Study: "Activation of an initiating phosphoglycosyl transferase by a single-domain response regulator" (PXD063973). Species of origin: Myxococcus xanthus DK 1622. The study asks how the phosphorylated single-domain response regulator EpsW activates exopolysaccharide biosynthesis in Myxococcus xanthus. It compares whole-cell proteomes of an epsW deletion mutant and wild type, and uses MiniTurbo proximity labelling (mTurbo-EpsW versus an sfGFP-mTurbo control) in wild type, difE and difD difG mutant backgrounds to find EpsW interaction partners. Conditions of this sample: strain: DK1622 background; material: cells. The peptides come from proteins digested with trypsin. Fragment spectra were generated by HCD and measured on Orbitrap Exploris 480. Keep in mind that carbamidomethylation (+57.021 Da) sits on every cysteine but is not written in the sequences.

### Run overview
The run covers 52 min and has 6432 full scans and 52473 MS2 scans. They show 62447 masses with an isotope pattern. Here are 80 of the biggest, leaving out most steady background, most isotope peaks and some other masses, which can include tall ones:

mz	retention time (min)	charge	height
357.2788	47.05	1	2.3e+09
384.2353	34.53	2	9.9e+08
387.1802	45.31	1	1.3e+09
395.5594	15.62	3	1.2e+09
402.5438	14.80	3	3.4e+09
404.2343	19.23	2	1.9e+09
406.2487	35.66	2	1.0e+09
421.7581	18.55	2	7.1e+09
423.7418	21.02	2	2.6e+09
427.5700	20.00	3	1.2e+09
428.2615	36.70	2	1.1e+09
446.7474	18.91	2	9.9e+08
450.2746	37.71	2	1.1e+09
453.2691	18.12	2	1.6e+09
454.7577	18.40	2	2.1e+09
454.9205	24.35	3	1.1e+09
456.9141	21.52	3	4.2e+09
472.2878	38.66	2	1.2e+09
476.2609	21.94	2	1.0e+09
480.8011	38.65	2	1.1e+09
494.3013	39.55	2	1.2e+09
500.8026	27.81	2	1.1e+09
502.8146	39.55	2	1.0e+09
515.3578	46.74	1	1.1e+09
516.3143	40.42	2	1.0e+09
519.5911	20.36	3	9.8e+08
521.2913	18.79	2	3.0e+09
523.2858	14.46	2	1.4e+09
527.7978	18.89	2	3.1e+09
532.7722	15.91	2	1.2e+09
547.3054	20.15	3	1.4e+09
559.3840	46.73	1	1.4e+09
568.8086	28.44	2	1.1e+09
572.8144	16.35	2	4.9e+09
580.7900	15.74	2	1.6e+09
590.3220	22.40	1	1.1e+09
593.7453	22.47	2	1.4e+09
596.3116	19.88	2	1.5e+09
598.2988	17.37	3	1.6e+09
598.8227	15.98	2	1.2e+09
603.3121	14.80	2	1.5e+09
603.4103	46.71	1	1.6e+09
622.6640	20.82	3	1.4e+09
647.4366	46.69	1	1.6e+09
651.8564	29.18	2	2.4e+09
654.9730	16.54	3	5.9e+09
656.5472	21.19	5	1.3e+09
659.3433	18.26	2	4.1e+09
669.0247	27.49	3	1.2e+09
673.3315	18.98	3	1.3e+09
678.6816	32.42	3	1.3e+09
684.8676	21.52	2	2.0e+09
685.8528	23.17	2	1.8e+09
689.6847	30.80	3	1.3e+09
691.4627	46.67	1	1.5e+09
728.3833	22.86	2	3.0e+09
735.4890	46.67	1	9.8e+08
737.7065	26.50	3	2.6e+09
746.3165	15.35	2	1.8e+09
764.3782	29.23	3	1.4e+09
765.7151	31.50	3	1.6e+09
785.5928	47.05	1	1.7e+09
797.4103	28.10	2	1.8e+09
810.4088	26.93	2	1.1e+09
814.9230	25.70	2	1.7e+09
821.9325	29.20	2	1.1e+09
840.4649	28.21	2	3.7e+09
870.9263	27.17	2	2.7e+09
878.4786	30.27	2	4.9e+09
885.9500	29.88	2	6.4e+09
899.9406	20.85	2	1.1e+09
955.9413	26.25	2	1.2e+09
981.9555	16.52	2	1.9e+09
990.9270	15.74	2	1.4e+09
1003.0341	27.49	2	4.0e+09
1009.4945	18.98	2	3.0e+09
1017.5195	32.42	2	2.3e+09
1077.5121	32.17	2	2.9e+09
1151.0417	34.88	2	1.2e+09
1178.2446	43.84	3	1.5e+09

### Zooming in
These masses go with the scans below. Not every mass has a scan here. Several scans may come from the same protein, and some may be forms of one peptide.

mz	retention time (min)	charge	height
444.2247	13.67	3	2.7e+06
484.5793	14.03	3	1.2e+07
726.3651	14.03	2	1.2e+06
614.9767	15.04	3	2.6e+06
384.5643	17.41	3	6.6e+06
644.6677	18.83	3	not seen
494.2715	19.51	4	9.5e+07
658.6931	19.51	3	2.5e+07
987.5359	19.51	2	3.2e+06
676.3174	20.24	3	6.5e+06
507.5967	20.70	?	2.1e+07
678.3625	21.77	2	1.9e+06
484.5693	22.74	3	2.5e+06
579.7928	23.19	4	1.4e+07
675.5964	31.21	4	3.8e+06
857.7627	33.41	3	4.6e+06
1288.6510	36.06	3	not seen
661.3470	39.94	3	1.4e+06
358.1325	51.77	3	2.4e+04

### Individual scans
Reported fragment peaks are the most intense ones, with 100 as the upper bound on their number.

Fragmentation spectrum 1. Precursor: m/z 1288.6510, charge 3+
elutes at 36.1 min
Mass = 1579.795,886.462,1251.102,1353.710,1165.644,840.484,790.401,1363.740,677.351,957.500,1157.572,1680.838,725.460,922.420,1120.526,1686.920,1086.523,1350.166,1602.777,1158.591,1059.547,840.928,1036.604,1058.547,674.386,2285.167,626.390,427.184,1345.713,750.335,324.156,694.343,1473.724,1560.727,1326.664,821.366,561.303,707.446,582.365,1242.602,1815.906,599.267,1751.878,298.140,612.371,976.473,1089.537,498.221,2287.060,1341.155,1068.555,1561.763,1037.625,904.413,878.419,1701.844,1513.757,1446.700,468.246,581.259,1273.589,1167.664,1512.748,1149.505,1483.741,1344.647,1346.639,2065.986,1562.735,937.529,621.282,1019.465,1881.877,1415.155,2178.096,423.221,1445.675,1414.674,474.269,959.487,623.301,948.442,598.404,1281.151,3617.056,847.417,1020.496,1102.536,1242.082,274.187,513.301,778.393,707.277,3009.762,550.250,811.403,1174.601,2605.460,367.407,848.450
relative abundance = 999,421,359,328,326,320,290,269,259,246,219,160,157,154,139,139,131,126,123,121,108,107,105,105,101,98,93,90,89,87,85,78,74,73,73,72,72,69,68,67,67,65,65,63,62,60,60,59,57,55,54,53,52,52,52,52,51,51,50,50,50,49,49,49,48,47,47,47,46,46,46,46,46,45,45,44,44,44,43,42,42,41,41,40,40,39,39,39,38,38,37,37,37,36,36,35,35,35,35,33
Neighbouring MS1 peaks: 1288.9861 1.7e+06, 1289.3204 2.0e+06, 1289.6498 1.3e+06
Peaks accounted for: 274.187 (y2 +VR), 474.269 (y4 +AE), 561.303 (y5 +S), 674.386 (y6 +L), 886.462 (y8 +PD), 957.500 (y9 +A), 1086.523 (y10 +E), 1157.572 (y11 +A), 1353.710 (y13 +PV), 677.351 (y13^2), 1579.795 (y15 +PE), 790.401 (y15^2), 1680.838 (y16 +T), 840.928 (y16^2), 1751.878 (y17 +A), 976.473 (y19^2 +AE), 2178.096 (y21 +PE), 1089.537 (y21^2), 1251.102 (y24^2 +PPE), 1350.166 (y26^2 +PT), 1414.674 (y27^2 +E), 1512.748 (y29^2 +PV), 513.301 (b6), 626.390 (b7 +L), 725.460 (b8 +V), 840.484 (b9 +D), 937.529 (b10 +P), 1036.604 (b11 +V), 1165.644 (b12 +E), 1363.740 (b14 +PT), 1686.920 (b17 +PPE), 2285.167 (b23), 1561.763 (y15-H2O), 1242.082 (y24-H2O^2), 1242.602 (y24-NH3^2), 1341.155 (y26-H2O^2), 707.446 (b8-H2O), 1345.713 (b14-H2O), 298.140 (internal PEA), 324.156 (internal PPE), 423.221 (internal PVEP), 427.184 (internal EPEA), 468.246 (internal PVAEA), 498.221 (internal PEAEA), 550.250 (internal PPEPE), 599.267 (internal PEAEAT), 623.301 (internal PEPVAE)
Best candidate: LGALTGLVDPVEPTPPEPEAEATPEPVAEAPDLSAEVR (confidence 0.99)

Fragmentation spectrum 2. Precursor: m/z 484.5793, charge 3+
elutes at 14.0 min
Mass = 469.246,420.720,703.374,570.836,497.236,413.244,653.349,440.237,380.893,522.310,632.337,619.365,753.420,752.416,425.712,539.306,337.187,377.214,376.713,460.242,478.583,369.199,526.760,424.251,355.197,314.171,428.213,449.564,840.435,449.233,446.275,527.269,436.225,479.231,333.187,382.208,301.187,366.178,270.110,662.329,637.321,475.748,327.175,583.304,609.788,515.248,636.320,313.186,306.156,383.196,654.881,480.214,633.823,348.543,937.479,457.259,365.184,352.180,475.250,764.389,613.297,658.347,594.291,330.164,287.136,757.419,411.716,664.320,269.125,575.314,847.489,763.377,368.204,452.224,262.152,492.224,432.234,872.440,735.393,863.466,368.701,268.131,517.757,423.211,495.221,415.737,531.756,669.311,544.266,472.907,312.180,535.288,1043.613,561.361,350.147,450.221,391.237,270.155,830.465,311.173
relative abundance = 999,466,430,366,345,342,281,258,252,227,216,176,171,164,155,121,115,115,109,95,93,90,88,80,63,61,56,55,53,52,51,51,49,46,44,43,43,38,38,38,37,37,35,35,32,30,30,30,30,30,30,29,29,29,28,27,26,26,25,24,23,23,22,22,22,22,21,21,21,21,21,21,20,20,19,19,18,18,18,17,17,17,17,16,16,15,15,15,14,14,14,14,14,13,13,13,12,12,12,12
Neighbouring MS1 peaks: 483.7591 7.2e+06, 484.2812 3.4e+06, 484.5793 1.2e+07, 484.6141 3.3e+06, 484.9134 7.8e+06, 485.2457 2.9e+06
Peaks accounted for: 262.152 (y2 +SR), 333.187 (y3 +A), 446.275 (y4 +I), 575.314 (y5 +E), 632.337 (y6 +G), 703.374 (y7 +A), 840.435 (y8 +H), 420.720 (y8^2), 937.479 (y9 +P), 469.246 (y9^2), 526.760 (y10^2 +D), 583.304 (y11^2 +L), 633.823 (y12^2 +T), 662.329 (y13^2 +G), 287.136 (b3 +QGT), 515.248 (b5 +LD), 411.716 (y8-H2O^2), 460.242 (y9-H2O^2), 517.757 (y10-H2O^2), 269.125 (b3-H2O), 270.110 (b3-NH3), 382.208 (b4-H2O), 383.196 (b4-NH3), 497.236 (b5-H2O), 594.291 (b6-H2O), 366.178 (b7-H2O^2), 495.221 (b10-NH3^2), 478.583 (precursor-H2O^3), 306.156 (internal PHA), 314.171 (internal EIA), 330.164 (internal TLD), 350.147 (internal DPH), 492.224 (internal PHAGE)
Best candidate: QGTLDPHAGEIASR (confidence 0.99)

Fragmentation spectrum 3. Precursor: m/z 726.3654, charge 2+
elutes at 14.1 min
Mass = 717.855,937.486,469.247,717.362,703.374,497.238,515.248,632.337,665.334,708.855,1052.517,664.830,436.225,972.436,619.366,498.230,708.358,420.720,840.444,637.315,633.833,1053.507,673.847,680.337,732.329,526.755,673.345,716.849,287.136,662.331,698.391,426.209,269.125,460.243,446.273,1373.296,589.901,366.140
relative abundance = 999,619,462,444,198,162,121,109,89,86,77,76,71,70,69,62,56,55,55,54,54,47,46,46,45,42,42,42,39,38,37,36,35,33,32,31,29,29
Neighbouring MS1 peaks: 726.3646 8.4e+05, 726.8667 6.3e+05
The same neutral mass as scan 2, at another charge and at about the same time. Shared peaks include scan 2's y4, y6, y7, y8^2, y9, y9^2, y10^2 and y13^2.
Peaks accounted for: 446.273 (y4), 632.337 (y6 +GE), 703.374 (y7 +A), 420.720 (y8^2 +H), 937.486 (y9 +P), 469.247 (y9^2), 1052.517 (y10 +D), 526.755 (y10^2), 662.331 (y13^2 +GTL), 287.136 (b3 +QGT), 515.248 (b5 +LD), 460.243 (y9-H2O^2), 269.125 (b3-H2O), 497.238 (b5-H2O), 732.329 (b7-NH3), 717.362 (precursor-H2O^2), 717.855 (precursor-NH3^2)
Best candidate: QGTLDPHAGEIASR (confidence 0.99)

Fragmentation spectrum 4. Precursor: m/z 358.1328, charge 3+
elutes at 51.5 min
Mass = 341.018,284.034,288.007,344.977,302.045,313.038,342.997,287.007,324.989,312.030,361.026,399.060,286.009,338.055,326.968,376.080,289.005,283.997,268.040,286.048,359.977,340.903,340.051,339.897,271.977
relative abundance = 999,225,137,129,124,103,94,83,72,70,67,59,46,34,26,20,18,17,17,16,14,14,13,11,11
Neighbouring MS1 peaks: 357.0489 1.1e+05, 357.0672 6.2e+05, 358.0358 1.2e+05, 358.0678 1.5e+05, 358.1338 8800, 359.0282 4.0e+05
Peaks accounted for: no ion series assigned
Best candidate: no peptide assigned

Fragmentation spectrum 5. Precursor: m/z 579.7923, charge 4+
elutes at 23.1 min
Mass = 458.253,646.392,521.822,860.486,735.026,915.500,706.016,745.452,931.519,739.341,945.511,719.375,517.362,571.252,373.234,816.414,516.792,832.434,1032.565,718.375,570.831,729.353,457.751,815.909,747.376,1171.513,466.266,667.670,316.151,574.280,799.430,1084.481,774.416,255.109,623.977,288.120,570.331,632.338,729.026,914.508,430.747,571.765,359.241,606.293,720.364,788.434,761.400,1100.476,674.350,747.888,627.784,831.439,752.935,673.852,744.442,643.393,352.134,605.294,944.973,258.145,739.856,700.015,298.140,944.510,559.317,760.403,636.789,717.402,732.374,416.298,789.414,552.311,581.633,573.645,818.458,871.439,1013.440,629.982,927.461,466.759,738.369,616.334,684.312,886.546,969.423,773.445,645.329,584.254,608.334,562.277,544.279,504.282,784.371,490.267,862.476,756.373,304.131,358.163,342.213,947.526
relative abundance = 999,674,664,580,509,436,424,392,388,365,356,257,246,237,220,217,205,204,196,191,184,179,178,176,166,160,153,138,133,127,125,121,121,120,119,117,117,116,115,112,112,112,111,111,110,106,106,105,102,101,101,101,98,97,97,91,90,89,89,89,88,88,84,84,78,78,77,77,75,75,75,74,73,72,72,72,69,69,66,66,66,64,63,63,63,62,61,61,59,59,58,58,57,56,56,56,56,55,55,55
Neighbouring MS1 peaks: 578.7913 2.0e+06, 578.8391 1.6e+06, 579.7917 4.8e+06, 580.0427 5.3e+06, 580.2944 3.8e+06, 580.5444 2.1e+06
Peaks accounted for: 416.298 (y3 +LRK), 646.392 (y5 +ET), 745.452 (y6 +V), 373.234 (y6^2), 860.486 (y7 +D), 430.747 (y7^2), 931.519 (y8 +A), 466.266 (y8^2), 1032.565 (y9 +T), 516.792 (y9^2), 552.311 (y10^2 +A), 616.334 (y12^2 +AG), 673.852 (y13^2 +D), 747.376 (y14^2 +F), 815.909 (y15^2 +H), 544.279 (y15^3), 629.982 (y17^3 +EQ), 667.670 (y18^3 +L), 706.016 (y19^3 +D), 735.026 (y20^3 +S), 316.151 (b3 +LSD), 914.508 (y8-NH3), 457.751 (y8-NH3^2), 738.369 (y14-H2O^2), 871.439 (y16-NH3^2), 298.140 (b3-H2O), 684.312 (b13-H2O^2), 288.120 (internal TAD), 358.163 (internal DLE), 674.350 (y13^2 13C), 816.414 (y15^2 13C)
Best candidate: LSDLEQHFDAGATADVETLRK (confidence 0.99)

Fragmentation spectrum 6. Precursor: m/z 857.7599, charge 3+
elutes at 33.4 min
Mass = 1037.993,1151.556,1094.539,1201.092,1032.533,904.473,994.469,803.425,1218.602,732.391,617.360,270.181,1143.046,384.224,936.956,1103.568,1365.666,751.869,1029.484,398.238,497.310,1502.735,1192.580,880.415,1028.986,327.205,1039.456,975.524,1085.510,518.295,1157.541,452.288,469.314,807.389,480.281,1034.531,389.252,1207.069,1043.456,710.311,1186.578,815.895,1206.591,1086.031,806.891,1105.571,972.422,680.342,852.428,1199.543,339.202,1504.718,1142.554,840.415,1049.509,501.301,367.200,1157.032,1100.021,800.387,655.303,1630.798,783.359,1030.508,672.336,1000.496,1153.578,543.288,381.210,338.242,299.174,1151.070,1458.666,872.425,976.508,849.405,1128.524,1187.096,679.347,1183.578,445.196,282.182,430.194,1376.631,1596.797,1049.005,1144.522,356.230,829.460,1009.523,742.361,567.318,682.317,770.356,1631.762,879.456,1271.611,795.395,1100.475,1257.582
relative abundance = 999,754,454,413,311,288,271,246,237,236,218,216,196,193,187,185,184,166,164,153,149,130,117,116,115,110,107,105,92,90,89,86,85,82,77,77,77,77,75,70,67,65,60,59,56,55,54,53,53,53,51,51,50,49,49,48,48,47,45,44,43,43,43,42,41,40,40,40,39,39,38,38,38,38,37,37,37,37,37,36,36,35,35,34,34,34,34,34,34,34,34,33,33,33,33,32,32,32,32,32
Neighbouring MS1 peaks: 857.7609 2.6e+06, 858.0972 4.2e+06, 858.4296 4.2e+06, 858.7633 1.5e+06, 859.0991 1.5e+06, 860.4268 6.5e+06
Peaks accounted for: 389.252 (y3 +TLR), 518.295 (y4 +E), 617.360 (y5 +V), 732.391 (y6 +D), 803.425 (y7 +A), 904.473 (y8 +T), 975.524 (y9 +A), 1032.533 (y10 +G), 1103.568 (y11 +A), 1218.602 (y12 +D), 1365.666 (y13 +F), 1502.735 (y14 +H), 751.869 (y14^2), 1630.798 (y15 +Q), 815.895 (y15^2), 880.415 (y16^2 +E), 936.956 (y17^2 +L), 994.469 (y18^2 +D), 1037.993 (y19^2 +S), 1094.539 (y20^2 +L), 1151.556 (y21^2 +N), 1201.092 (y22^2 +V), 270.181 (b3 +AVV), 384.224 (b4 +N), 497.310 (b5 +L), 1206.591 (b11), 1596.797 (b15), 1142.554 (b22^2), 543.288 (y11-H2O^2), 806.891 (y15-H2O^2), 807.389 (y15-NH3^2), 1028.986 (y19-H2O^2), 1029.484 (y19-NH3^2), 1085.510 (y20-H2O^2), 1086.031 (y20-NH3^2), 1143.046 (y21-NH3^2), 1192.580 (y22-NH3^2), 367.200 (b4-NH3), 480.281 (b5-NH3), 567.318 (b6-NH3), 356.230 (a4), 469.314 (a5), 327.205 (internal VNL), 430.194 (internal NLSD), 445.196 (internal SDLE)
Best candidate: AVVNLSDLEQHFDAGATADVETLR (confidence 0.99)

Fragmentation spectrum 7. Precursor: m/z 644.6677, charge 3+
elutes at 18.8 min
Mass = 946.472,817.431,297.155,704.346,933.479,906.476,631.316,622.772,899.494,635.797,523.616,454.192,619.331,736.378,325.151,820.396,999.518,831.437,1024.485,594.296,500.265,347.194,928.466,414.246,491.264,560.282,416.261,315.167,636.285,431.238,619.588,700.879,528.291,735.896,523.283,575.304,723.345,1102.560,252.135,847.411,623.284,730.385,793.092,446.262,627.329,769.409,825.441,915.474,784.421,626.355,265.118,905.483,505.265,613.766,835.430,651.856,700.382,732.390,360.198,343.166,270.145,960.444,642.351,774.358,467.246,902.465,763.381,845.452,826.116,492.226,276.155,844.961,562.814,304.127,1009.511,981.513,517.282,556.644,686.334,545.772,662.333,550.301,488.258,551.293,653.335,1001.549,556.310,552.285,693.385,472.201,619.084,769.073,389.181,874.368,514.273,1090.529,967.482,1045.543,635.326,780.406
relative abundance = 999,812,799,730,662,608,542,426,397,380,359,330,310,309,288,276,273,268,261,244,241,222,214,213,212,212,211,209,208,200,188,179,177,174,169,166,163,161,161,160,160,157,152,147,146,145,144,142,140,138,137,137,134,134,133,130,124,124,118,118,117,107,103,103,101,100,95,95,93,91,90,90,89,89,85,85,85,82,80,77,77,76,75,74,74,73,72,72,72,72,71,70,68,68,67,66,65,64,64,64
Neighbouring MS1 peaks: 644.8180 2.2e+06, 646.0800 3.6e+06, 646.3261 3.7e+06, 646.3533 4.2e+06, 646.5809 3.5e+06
Peaks accounted for: 360.198 (y3 +GQR), 431.238 (y4 +A), 560.282 (y5 +E), 631.316 (y6 +A), 730.385 (y7 +V), 831.437 (y8 +T), 902.465 (y9 +A), 999.518 (y10 +P), 500.265 (y10^2), 844.961 (y16^2), 594.296 (b5), 723.345 (b6 +E), 820.396 (b7 +P), 933.479 (b8 +L), 467.246 (b8^2), 551.293 (b10^2 +PA), 981.513 (y10-H2O), 491.264 (y10-H2O^2), 915.474 (b8-H2O), 642.351 (b12-H2O^2), 905.483 (a8), 252.135 (internal PAT-H2O), 270.145 (internal PAT)
Best candidate: ENPRPEPLPATVAEAGQR (confidence 0.99)
Apparently also in the isolation window: EGGVEIEEVAEK (2+), giving 276.155 (y2), 347.194 (y3), 446.262 (y4), 472.201 (b5), 575.304 (y5), 704.346 (y6), 817.431 (y7), 946.472 (y8), 1045.543 (y9), 1102.560 (y10)

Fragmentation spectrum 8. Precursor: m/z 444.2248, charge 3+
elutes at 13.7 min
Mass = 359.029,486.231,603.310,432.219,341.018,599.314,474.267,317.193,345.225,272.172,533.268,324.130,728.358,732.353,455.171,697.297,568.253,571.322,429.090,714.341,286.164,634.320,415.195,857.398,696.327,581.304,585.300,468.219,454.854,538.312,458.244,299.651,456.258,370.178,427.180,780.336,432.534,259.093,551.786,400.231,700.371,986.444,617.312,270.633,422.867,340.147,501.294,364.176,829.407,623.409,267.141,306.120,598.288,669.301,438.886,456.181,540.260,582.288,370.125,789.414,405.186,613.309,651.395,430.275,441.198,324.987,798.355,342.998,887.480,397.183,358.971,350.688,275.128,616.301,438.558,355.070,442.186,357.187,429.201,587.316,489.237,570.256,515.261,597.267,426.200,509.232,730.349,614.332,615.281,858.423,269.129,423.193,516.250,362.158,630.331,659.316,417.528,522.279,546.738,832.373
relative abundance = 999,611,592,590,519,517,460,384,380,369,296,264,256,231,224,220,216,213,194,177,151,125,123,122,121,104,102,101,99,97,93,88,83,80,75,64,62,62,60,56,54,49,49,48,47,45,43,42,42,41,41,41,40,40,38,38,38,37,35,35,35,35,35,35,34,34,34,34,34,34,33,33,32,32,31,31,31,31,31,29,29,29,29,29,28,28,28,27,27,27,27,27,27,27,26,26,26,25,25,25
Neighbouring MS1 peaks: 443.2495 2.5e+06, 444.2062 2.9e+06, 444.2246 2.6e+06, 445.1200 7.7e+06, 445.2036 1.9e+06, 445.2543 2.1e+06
Peaks accounted for: 345.225 (y3 +VAR), 474.267 (y4 +E), 603.310 (y5 +E), 732.353 (y6 +E), 415.195 (b3 +ERE), 486.231 (b4 +A), 599.314 (b5 +L), 728.358 (b6 +E), 857.398 (b7 +E), 429.201 (b7^2), 986.444 (b8 +E), 456.258 (y4-H2O), 585.300 (y5-H2O), 714.341 (y6-H2O), 397.183 (b3-H2O), 468.219 (b4-H2O), 581.304 (b5-H2O), 582.288 (b5-NH3), 571.322 (a5), 829.407 (a7), 357.187 (internal REA)
Best candidate: EREALEEEVAR (confidence 0.99)
Apparently also in the isolation window: DAHMLETTDAAR (3+), giving 317.193 (y3), 324.130 (b3), 432.219 (y4), 455.171 (b4), 533.268 (y5), 568.253 (b5), 634.320 (y6), 697.297 (b6)

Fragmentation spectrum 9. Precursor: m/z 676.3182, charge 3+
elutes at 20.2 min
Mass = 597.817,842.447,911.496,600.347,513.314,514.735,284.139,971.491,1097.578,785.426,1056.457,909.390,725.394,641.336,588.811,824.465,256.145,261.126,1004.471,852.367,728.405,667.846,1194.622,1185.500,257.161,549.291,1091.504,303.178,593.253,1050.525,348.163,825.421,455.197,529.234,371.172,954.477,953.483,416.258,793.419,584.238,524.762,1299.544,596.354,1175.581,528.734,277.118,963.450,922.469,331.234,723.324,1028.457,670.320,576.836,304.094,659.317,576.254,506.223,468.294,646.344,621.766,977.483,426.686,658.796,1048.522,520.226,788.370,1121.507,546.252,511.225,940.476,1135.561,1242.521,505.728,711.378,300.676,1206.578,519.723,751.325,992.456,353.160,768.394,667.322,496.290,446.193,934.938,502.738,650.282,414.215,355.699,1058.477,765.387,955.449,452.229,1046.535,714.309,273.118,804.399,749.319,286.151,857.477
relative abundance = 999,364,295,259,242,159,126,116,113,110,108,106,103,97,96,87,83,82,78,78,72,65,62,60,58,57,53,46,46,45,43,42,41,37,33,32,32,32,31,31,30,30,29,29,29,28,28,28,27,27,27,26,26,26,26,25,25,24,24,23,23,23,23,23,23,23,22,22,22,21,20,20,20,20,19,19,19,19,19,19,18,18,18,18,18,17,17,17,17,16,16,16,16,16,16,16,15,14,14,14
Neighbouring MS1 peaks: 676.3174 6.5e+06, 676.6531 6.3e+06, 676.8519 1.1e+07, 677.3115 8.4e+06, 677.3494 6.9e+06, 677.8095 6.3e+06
Peaks accounted for: 303.178 (y2 +QR), 416.258 (y3 +L), 513.314 (y4 +P), 257.161 (y4^2), 600.347 (y5 +S), 300.676 (y5^2), 728.405 (y6 +Q), 785.426 (y7 +G), 842.447 (y8 +G), 971.491 (y9 +E), 1175.581 (y11 +GF), 804.399 (y14^2 +RFE), 934.938 (y16^2 +NM[Oxidation]), 963.450 (y17^2 +G), 273.118 (b3 +TGN), 576.254 (b5 +M[Oxidation]R), 723.324 (b6 +F), 852.367 (b7 +E), 426.686 (b7^2), 909.390 (b8 +G), 455.197 (b8^2), 1056.457 (b9 +F), 528.734 (b9^2), 1185.500 (b10 +E), 593.253 (b10^2), 1242.521 (b11 +G), 621.766 (b11^2), 1299.544 (b12 +G), 714.309 (b13^2 +Q), 286.151 (y2-NH3), 496.290 (y4-NH3), 711.378 (y6-NH3), 355.699 (y6-H2O^2), 768.394 (y7-NH3), 825.421 (y8-NH3), 953.483 (y9-H2O), 353.160 (b6-H2O^2), 788.370 (b7-CH4SO), 446.193 (b8-H2O^2), 992.456 (b9-CH4SO), 519.723 (b9-H2O^2), 1121.507 (b10-CH4SO), 1028.457 (a9), 670.320 (precursor-H2O^3), 277.118 (internal FE), 520.226 (b9-H2O^2 13C), 529.234 (b9^2 13C)
Best candidate: TGNM[Oxidation]RFEGFEGGQSPLQR (confidence 0.99)
Apparently also in the isolation window: ASPWSVEQHLAK (2+), giving 331.234 (y3), 468.294 (y4), 596.354 (y5), 725.394 (y6), 824.465 (y7), 911.496 (y8), 1097.578 (y9), 1135.561 (b10), 1194.622 (y10)

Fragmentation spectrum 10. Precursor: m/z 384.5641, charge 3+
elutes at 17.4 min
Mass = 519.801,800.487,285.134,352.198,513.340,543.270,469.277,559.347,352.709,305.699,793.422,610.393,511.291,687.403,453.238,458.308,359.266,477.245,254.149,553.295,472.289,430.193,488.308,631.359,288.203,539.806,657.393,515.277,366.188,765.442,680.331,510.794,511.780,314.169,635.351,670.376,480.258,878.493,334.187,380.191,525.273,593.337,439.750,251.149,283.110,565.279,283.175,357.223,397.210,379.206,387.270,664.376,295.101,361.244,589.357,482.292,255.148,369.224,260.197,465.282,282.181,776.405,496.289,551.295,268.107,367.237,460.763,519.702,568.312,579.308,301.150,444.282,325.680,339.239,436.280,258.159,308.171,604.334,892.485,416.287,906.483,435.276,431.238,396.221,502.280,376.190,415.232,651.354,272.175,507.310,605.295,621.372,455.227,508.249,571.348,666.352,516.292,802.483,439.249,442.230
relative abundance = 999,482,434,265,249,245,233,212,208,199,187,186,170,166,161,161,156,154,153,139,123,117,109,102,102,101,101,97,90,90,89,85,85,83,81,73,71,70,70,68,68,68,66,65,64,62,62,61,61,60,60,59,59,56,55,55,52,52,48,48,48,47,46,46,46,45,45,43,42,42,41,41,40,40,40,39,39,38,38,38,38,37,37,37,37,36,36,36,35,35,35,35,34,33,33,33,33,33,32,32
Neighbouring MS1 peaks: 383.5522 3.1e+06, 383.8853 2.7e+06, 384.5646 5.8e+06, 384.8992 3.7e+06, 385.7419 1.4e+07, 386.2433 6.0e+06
Peaks accounted for: 359.266 (y3 +LVK), 488.308 (y4 +E), 559.347 (y5 +A), 687.403 (y6 +Q), 800.487 (y7 +L), 469.277 (y8^2 +H), 519.801 (y9^2 +T), 352.198 (b3 +ITH), 465.282 (b4 +L), 593.337 (b5 +Q), 664.376 (b6 +A), 793.422 (b7 +E), 397.210 (b7^2), 670.376 (y6-NH3), 460.763 (y8-NH3^2), 510.794 (y9-H2O^2), 511.291 (y9-NH3^2), 334.187 (b3-H2O), 314.169 (internal AEL), 379.206 (internal HLQ), 442.230 (internal LQAE), 480.258 (internal THLQ)
Best candidate: ITHLQAELVK (confidence 0.98)
Apparently also in the isolation window: KGDELPPGVIK (3+), giving 260.197 (y2), 301.150 (b3), 416.287 (y4), 430.193 (b4), 513.340 (y5), 610.393 (y6)

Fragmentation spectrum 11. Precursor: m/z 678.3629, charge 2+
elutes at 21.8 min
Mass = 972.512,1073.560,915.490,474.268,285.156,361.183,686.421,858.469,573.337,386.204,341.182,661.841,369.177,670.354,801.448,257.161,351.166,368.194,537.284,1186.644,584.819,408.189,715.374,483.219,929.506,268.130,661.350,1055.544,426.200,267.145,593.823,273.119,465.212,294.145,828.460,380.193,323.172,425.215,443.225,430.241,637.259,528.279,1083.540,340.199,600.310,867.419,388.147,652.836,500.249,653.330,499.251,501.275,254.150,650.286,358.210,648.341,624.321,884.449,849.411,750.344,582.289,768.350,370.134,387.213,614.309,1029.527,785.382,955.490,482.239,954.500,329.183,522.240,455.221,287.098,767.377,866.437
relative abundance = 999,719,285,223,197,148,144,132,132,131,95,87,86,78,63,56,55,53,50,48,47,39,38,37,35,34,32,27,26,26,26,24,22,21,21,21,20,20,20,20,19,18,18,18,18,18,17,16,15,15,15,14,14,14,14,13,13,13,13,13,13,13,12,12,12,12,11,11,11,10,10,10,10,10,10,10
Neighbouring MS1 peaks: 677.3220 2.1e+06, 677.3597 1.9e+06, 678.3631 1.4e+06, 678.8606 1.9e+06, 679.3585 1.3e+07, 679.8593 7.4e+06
Peaks accounted for: no ion series assigned
Best candidate: no peptide assigned

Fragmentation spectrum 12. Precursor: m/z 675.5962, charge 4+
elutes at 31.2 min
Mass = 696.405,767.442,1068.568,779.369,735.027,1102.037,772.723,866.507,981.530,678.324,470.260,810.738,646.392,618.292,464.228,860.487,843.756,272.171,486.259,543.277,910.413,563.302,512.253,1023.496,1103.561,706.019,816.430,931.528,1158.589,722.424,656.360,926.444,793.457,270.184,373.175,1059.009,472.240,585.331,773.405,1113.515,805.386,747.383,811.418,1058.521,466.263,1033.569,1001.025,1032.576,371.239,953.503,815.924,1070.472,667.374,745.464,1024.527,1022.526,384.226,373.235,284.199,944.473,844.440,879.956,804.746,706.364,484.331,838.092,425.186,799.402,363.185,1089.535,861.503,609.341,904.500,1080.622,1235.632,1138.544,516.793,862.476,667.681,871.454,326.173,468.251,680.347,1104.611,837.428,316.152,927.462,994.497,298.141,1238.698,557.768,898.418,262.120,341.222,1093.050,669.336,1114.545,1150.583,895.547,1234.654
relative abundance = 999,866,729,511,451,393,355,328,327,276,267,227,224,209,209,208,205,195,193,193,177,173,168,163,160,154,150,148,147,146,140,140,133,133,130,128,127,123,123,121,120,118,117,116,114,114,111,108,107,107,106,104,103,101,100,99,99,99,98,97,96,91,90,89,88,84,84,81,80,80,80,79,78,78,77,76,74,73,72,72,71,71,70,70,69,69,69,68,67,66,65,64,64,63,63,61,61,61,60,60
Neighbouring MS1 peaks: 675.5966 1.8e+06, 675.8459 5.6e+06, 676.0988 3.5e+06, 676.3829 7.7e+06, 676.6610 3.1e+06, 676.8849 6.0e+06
Against scan 6, the neutral mass is about 128.10 Da heavier. The peaks in common include scan 6's b3 and b4. Shifted by that mass: scan 6's y4 to 646.392 (y5 here), y5 to 745.464 (y6 here), y6 to 860.487 (y7 here), y7 to 931.528 (y8 here), y8 to 1032.576 (y9 here).
Peaks accounted for: 646.392 (y5), 745.464 (y6 +V), 373.235 (y6^2), 860.487 (y7 +D), 931.528 (y8 +A), 466.263 (y8^2), 1032.576 (y9 +T), 516.793 (y9^2), 747.383 (y14^2), 815.924 (y15^2 +H), 879.956 (y16^2 +Q), 944.473 (y17^2 +E), 1001.025 (y18^2 +L), 667.681 (y18^3), 1058.521 (y19^2 +D), 706.019 (y19^3), 1102.037 (y20^2 +S), 735.027 (y20^3), 1158.589 (y21^2 +L), 772.723 (y21^3), 810.738 (y22^3 +N), 843.756 (y23^3 +V), 270.184 (b3 +AVV), 384.226 (b4 +N), 1093.050 (y20-H2O^2), 298.141 (internal LSD-H2O), 316.152 (internal LSD), 816.430 (y15^2 13C)
Best candidate: AVVNLSDLEQHFDAGATADVETLRK (confidence 0.99)

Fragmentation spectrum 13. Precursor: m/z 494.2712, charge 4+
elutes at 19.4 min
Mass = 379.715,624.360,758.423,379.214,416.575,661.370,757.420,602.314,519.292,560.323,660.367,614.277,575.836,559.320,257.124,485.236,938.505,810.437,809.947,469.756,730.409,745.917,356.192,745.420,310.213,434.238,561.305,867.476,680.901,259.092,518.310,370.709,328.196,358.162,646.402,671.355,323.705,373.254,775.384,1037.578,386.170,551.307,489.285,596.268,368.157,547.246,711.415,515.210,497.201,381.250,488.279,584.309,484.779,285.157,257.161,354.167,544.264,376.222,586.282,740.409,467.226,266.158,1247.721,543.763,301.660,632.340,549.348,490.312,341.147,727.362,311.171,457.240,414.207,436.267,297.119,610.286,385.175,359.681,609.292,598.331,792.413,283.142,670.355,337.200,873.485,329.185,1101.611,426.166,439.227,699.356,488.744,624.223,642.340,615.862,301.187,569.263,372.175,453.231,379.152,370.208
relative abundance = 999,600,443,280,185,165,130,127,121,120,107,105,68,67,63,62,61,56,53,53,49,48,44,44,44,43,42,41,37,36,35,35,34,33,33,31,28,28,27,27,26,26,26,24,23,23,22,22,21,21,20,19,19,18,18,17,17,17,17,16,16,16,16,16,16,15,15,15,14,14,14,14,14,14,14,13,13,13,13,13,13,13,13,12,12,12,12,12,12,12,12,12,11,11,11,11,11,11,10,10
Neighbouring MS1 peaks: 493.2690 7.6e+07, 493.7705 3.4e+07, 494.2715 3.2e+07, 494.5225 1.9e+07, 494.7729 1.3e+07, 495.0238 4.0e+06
Peaks accounted for: 376.222 (y4), 602.314 (y6 +PE), 301.660 (y6^2), 730.409 (y7 +K), 867.476 (y8 +H), 434.238 (y8^2), 938.505 (y9 +A), 469.756 (y9^2), 1037.578 (y10 +V), 519.292 (y10^2), 575.836 (y11^2 +L), 1247.721 (y12 +P), 624.360 (y12^2), 416.575 (y12^3), 680.901 (y13^2 +I), 745.420 (y14^2 +E), 809.947 (y15^2 +E), 257.124 (b4), 356.192 (b5 +V), 485.236 (b6 +E), 614.277 (b7 +E), 727.362 (b8 +I), 584.309 (y6-H2O), 467.226 (b6-H2O), 596.268 (b7-H2O), 328.196 (a5), 457.240 (a6), 586.282 (a7), 285.157 (internal GGAV), 310.213 (internal PLV), 337.200 (internal AHK), 354.167 (internal EEI-H2O), 358.162 (internal VEE), 372.175 (internal EEI), 381.250 (internal PLVA), 385.175 (internal PESA), 436.267 (internal VAHK), 518.310 (internal PLVAH), 646.402 (internal PLVAHK), 745.917 (y14^2 13C)
Best candidate: AGGAVEEIPLVAHKPESAAK (confidence 0.99)

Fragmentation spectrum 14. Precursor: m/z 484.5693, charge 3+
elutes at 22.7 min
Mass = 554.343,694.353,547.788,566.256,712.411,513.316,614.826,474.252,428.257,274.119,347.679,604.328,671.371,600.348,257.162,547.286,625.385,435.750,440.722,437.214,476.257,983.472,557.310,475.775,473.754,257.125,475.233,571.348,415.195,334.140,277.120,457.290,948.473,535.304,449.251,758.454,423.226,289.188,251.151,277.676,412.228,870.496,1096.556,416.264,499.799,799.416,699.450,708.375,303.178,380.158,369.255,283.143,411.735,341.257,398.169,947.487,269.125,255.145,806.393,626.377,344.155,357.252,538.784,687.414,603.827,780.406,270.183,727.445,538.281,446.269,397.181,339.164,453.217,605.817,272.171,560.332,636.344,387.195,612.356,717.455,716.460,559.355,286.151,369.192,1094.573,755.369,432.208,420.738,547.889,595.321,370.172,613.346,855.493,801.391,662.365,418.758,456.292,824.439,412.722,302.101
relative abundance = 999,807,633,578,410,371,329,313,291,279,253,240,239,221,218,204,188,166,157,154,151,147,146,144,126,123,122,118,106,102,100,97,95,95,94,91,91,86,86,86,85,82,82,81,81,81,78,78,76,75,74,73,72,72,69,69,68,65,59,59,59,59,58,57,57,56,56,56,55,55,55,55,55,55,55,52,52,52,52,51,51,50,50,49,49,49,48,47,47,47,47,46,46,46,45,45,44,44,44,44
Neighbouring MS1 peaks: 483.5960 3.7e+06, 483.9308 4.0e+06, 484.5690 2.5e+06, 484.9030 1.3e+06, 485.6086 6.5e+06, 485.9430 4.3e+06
Compared with scan 9, this peptide measures about 575.25 Da lighter. The peaks in common include that scan's y2, y3, y4, y4^2 and y5. Moved by the same mass: scan 9's b7 to 277.120 (b2 here), b8 to 334.140 (b3 here).
Peaks accounted for: 303.178 (y2 +QR), 416.264 (y3 +L), 513.316 (y4 +P), 257.162 (y4^2), 600.348 (y5 +S), 277.120 (b2 +FE), 334.140 (b3 +G), 286.151 (y2-NH3), 824.439 (y8-H2O), 412.722 (y8-H2O^2)
Best candidate: FEGFEGGQSPLQR (confidence 0.90)

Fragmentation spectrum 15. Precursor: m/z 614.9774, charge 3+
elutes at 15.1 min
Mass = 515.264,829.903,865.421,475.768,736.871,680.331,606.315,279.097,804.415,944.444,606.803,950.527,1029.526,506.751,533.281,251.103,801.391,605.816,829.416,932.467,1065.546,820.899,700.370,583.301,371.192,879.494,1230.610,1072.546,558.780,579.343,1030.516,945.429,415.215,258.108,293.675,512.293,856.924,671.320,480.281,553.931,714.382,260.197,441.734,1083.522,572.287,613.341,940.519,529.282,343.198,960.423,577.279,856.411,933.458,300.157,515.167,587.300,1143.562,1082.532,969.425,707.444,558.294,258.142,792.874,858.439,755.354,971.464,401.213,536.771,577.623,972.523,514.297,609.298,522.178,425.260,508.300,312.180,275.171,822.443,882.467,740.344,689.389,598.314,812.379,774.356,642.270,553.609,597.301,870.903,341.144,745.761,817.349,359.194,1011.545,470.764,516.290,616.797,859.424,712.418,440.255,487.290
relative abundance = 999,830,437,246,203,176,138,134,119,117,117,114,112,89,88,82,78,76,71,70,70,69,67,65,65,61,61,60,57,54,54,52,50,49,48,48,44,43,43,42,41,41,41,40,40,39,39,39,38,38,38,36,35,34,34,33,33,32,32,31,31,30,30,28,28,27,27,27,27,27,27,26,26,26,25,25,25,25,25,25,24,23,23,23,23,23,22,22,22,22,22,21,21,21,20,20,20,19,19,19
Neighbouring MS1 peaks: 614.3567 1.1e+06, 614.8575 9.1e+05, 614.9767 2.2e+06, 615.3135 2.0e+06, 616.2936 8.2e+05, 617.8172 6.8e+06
Peaks accounted for: 312.180 (y2 +HR), 425.260 (y3 +L), 512.293 (y4 +S), 613.341 (y5 +T), 700.370 (y6 +S), 829.416 (y7 +E), 415.215 (y7^2), 944.444 (y8 +D), 1072.546 (y9 +K), 536.771 (y9^2), 1230.610 (y11 +SA), 680.331 (y12^2 +E), 736.871 (y13^2 +L), 801.391 (y14^2 +E), 829.903 (y15^2 +G), 553.609 (y15^3), 865.421 (y16^2 +A), 371.192 (b4), 1143.562 (b11), 572.287 (b11^2), 671.320 (y12-H2O^2), 792.874 (y14-NH3^2), 820.899 (y15-H2O^2), 856.411 (y16-H2O^2), 882.467 (b9-NH3), 441.734 (b9-NH3^2), 343.198 (a4), 609.298 (precursor-NH3^3), 258.108 (internal AGE), 300.157 (internal GEL)
Best candidate: LAGELESAKDESTSLHR (confidence 0.99)
Apparently also in the isolation window: YDAGDKVGYLK (2+), giving 260.197 (y2), 279.097 (b2), 480.281 (y4), 707.444 (y6), 879.494 (y8), 950.527 (y9), 969.425 (b9)

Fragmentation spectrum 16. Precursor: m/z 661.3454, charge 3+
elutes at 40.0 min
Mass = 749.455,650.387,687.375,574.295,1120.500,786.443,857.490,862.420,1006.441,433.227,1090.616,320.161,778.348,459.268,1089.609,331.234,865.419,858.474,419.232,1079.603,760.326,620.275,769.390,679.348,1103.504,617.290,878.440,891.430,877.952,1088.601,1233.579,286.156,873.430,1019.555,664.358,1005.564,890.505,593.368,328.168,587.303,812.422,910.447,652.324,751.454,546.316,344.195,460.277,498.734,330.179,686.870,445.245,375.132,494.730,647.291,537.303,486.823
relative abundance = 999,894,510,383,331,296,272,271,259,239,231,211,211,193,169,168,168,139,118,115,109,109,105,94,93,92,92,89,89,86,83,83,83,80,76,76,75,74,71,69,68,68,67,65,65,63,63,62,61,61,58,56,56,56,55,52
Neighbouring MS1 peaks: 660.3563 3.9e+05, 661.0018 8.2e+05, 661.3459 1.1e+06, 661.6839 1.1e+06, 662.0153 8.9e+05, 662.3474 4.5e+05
Peaks accounted for: 331.234 (y3 +IAK), 593.368 (y5 +YV), 650.387 (y6 +G), 749.455 (y7 +V), 546.316 (y10^2 +DNI), 328.168 (b3 +MPV), 620.275 (b5 +YE), 778.348 (b7 +GT), 891.430 (b8 +L), 1006.441 (b9 +D), 1120.500 (b10 +N), 1233.579 (b11 +I), 537.303 (y10-H2O^2), 760.326 (b7-H2O), 873.430 (b8-H2O), 320.161 (internal VGY), 419.232 (internal VGYV)
Best candidate: MPVYEGTLDNIVGYVIAK (confidence 0.99)
Apparently also in the isolation window: MLVTAYADMQAVIDAVNR (3+), giving 445.245 (b4), 459.268 (y4), 574.295 (y5), 679.348 (b6), 687.375 (y6), 786.443 (y7), 857.490 (y8)

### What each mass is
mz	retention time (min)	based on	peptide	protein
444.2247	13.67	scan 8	EREALEEEVAR	Extensin-like protein (Q1DEL9)
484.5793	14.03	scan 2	QGTLDPHAGEIASR	CBS/transporter associated domain protein (Q1D316)
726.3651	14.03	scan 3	QGTLDPHAGEIASR	CBS/transporter associated domain protein (Q1D316)
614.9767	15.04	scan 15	LAGELESAKDESTSLHR	Extensin-like protein (Q1DEL9)
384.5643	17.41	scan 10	ITHLQAELVK	Extensin-like protein (Q1DEL9)
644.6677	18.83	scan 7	ENPRPEPLPATVAEAGQR	Extensin-like protein (Q1DEL9)
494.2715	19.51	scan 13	AGGAVEEIPLVAHKPESAAK	rplO
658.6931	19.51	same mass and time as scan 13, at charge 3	AGGAVEEIPLVAHKPESAAK	rplO
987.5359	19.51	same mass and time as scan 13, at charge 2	AGGAVEEIPLVAHKPESAAK	rplO
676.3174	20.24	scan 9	TGNM[Oxidation]RFEGFEGGQSPLQR	rplO
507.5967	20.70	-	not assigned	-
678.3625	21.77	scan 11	not assigned	-
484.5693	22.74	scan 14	FEGFEGGQSPLQR	rplO
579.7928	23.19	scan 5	LSDLEQHFDAGATADVETLRK	rplO
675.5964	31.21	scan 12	AVVNLSDLEQHFDAGATADVETLRK	rplO
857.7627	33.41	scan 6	AVVNLSDLEQHFDAGATADVETLR	rplO
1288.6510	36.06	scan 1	LGALTGLVDPVEPTPPEPEAEATPEPVAEAPDLSAEVR	Extensin-like protein (Q1DEL9)
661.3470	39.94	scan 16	MPVYEGTLDNIVGYVIAK	CBS/transporter associated domain protein (Q1D316)
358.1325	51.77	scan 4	not assigned	-

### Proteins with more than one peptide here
- Scans 1, 7, 8, 10 and 15: 5 peptides of Extensin-like protein (MXAN_0636, Q1DEL9). These scans cover residues 18-55, 205-222, 227-236, 317-327 and 342-358 of its 404 residues.
- Scans 2, 3 and 16: 2 peptides of CBS/transporter associated domain protein (MXAN_4795, Q1D316). These scans cover residues 183-196 and 239-256 of its 427 residues.
- Scans 5, 6, 9, 12, 13 and 14: 6 peptides of Large ribosomal subunit protein uL15 (rplO, Q1D756). These scans cover residues 43-60, 76-100 and 141-160 of its 175 residues.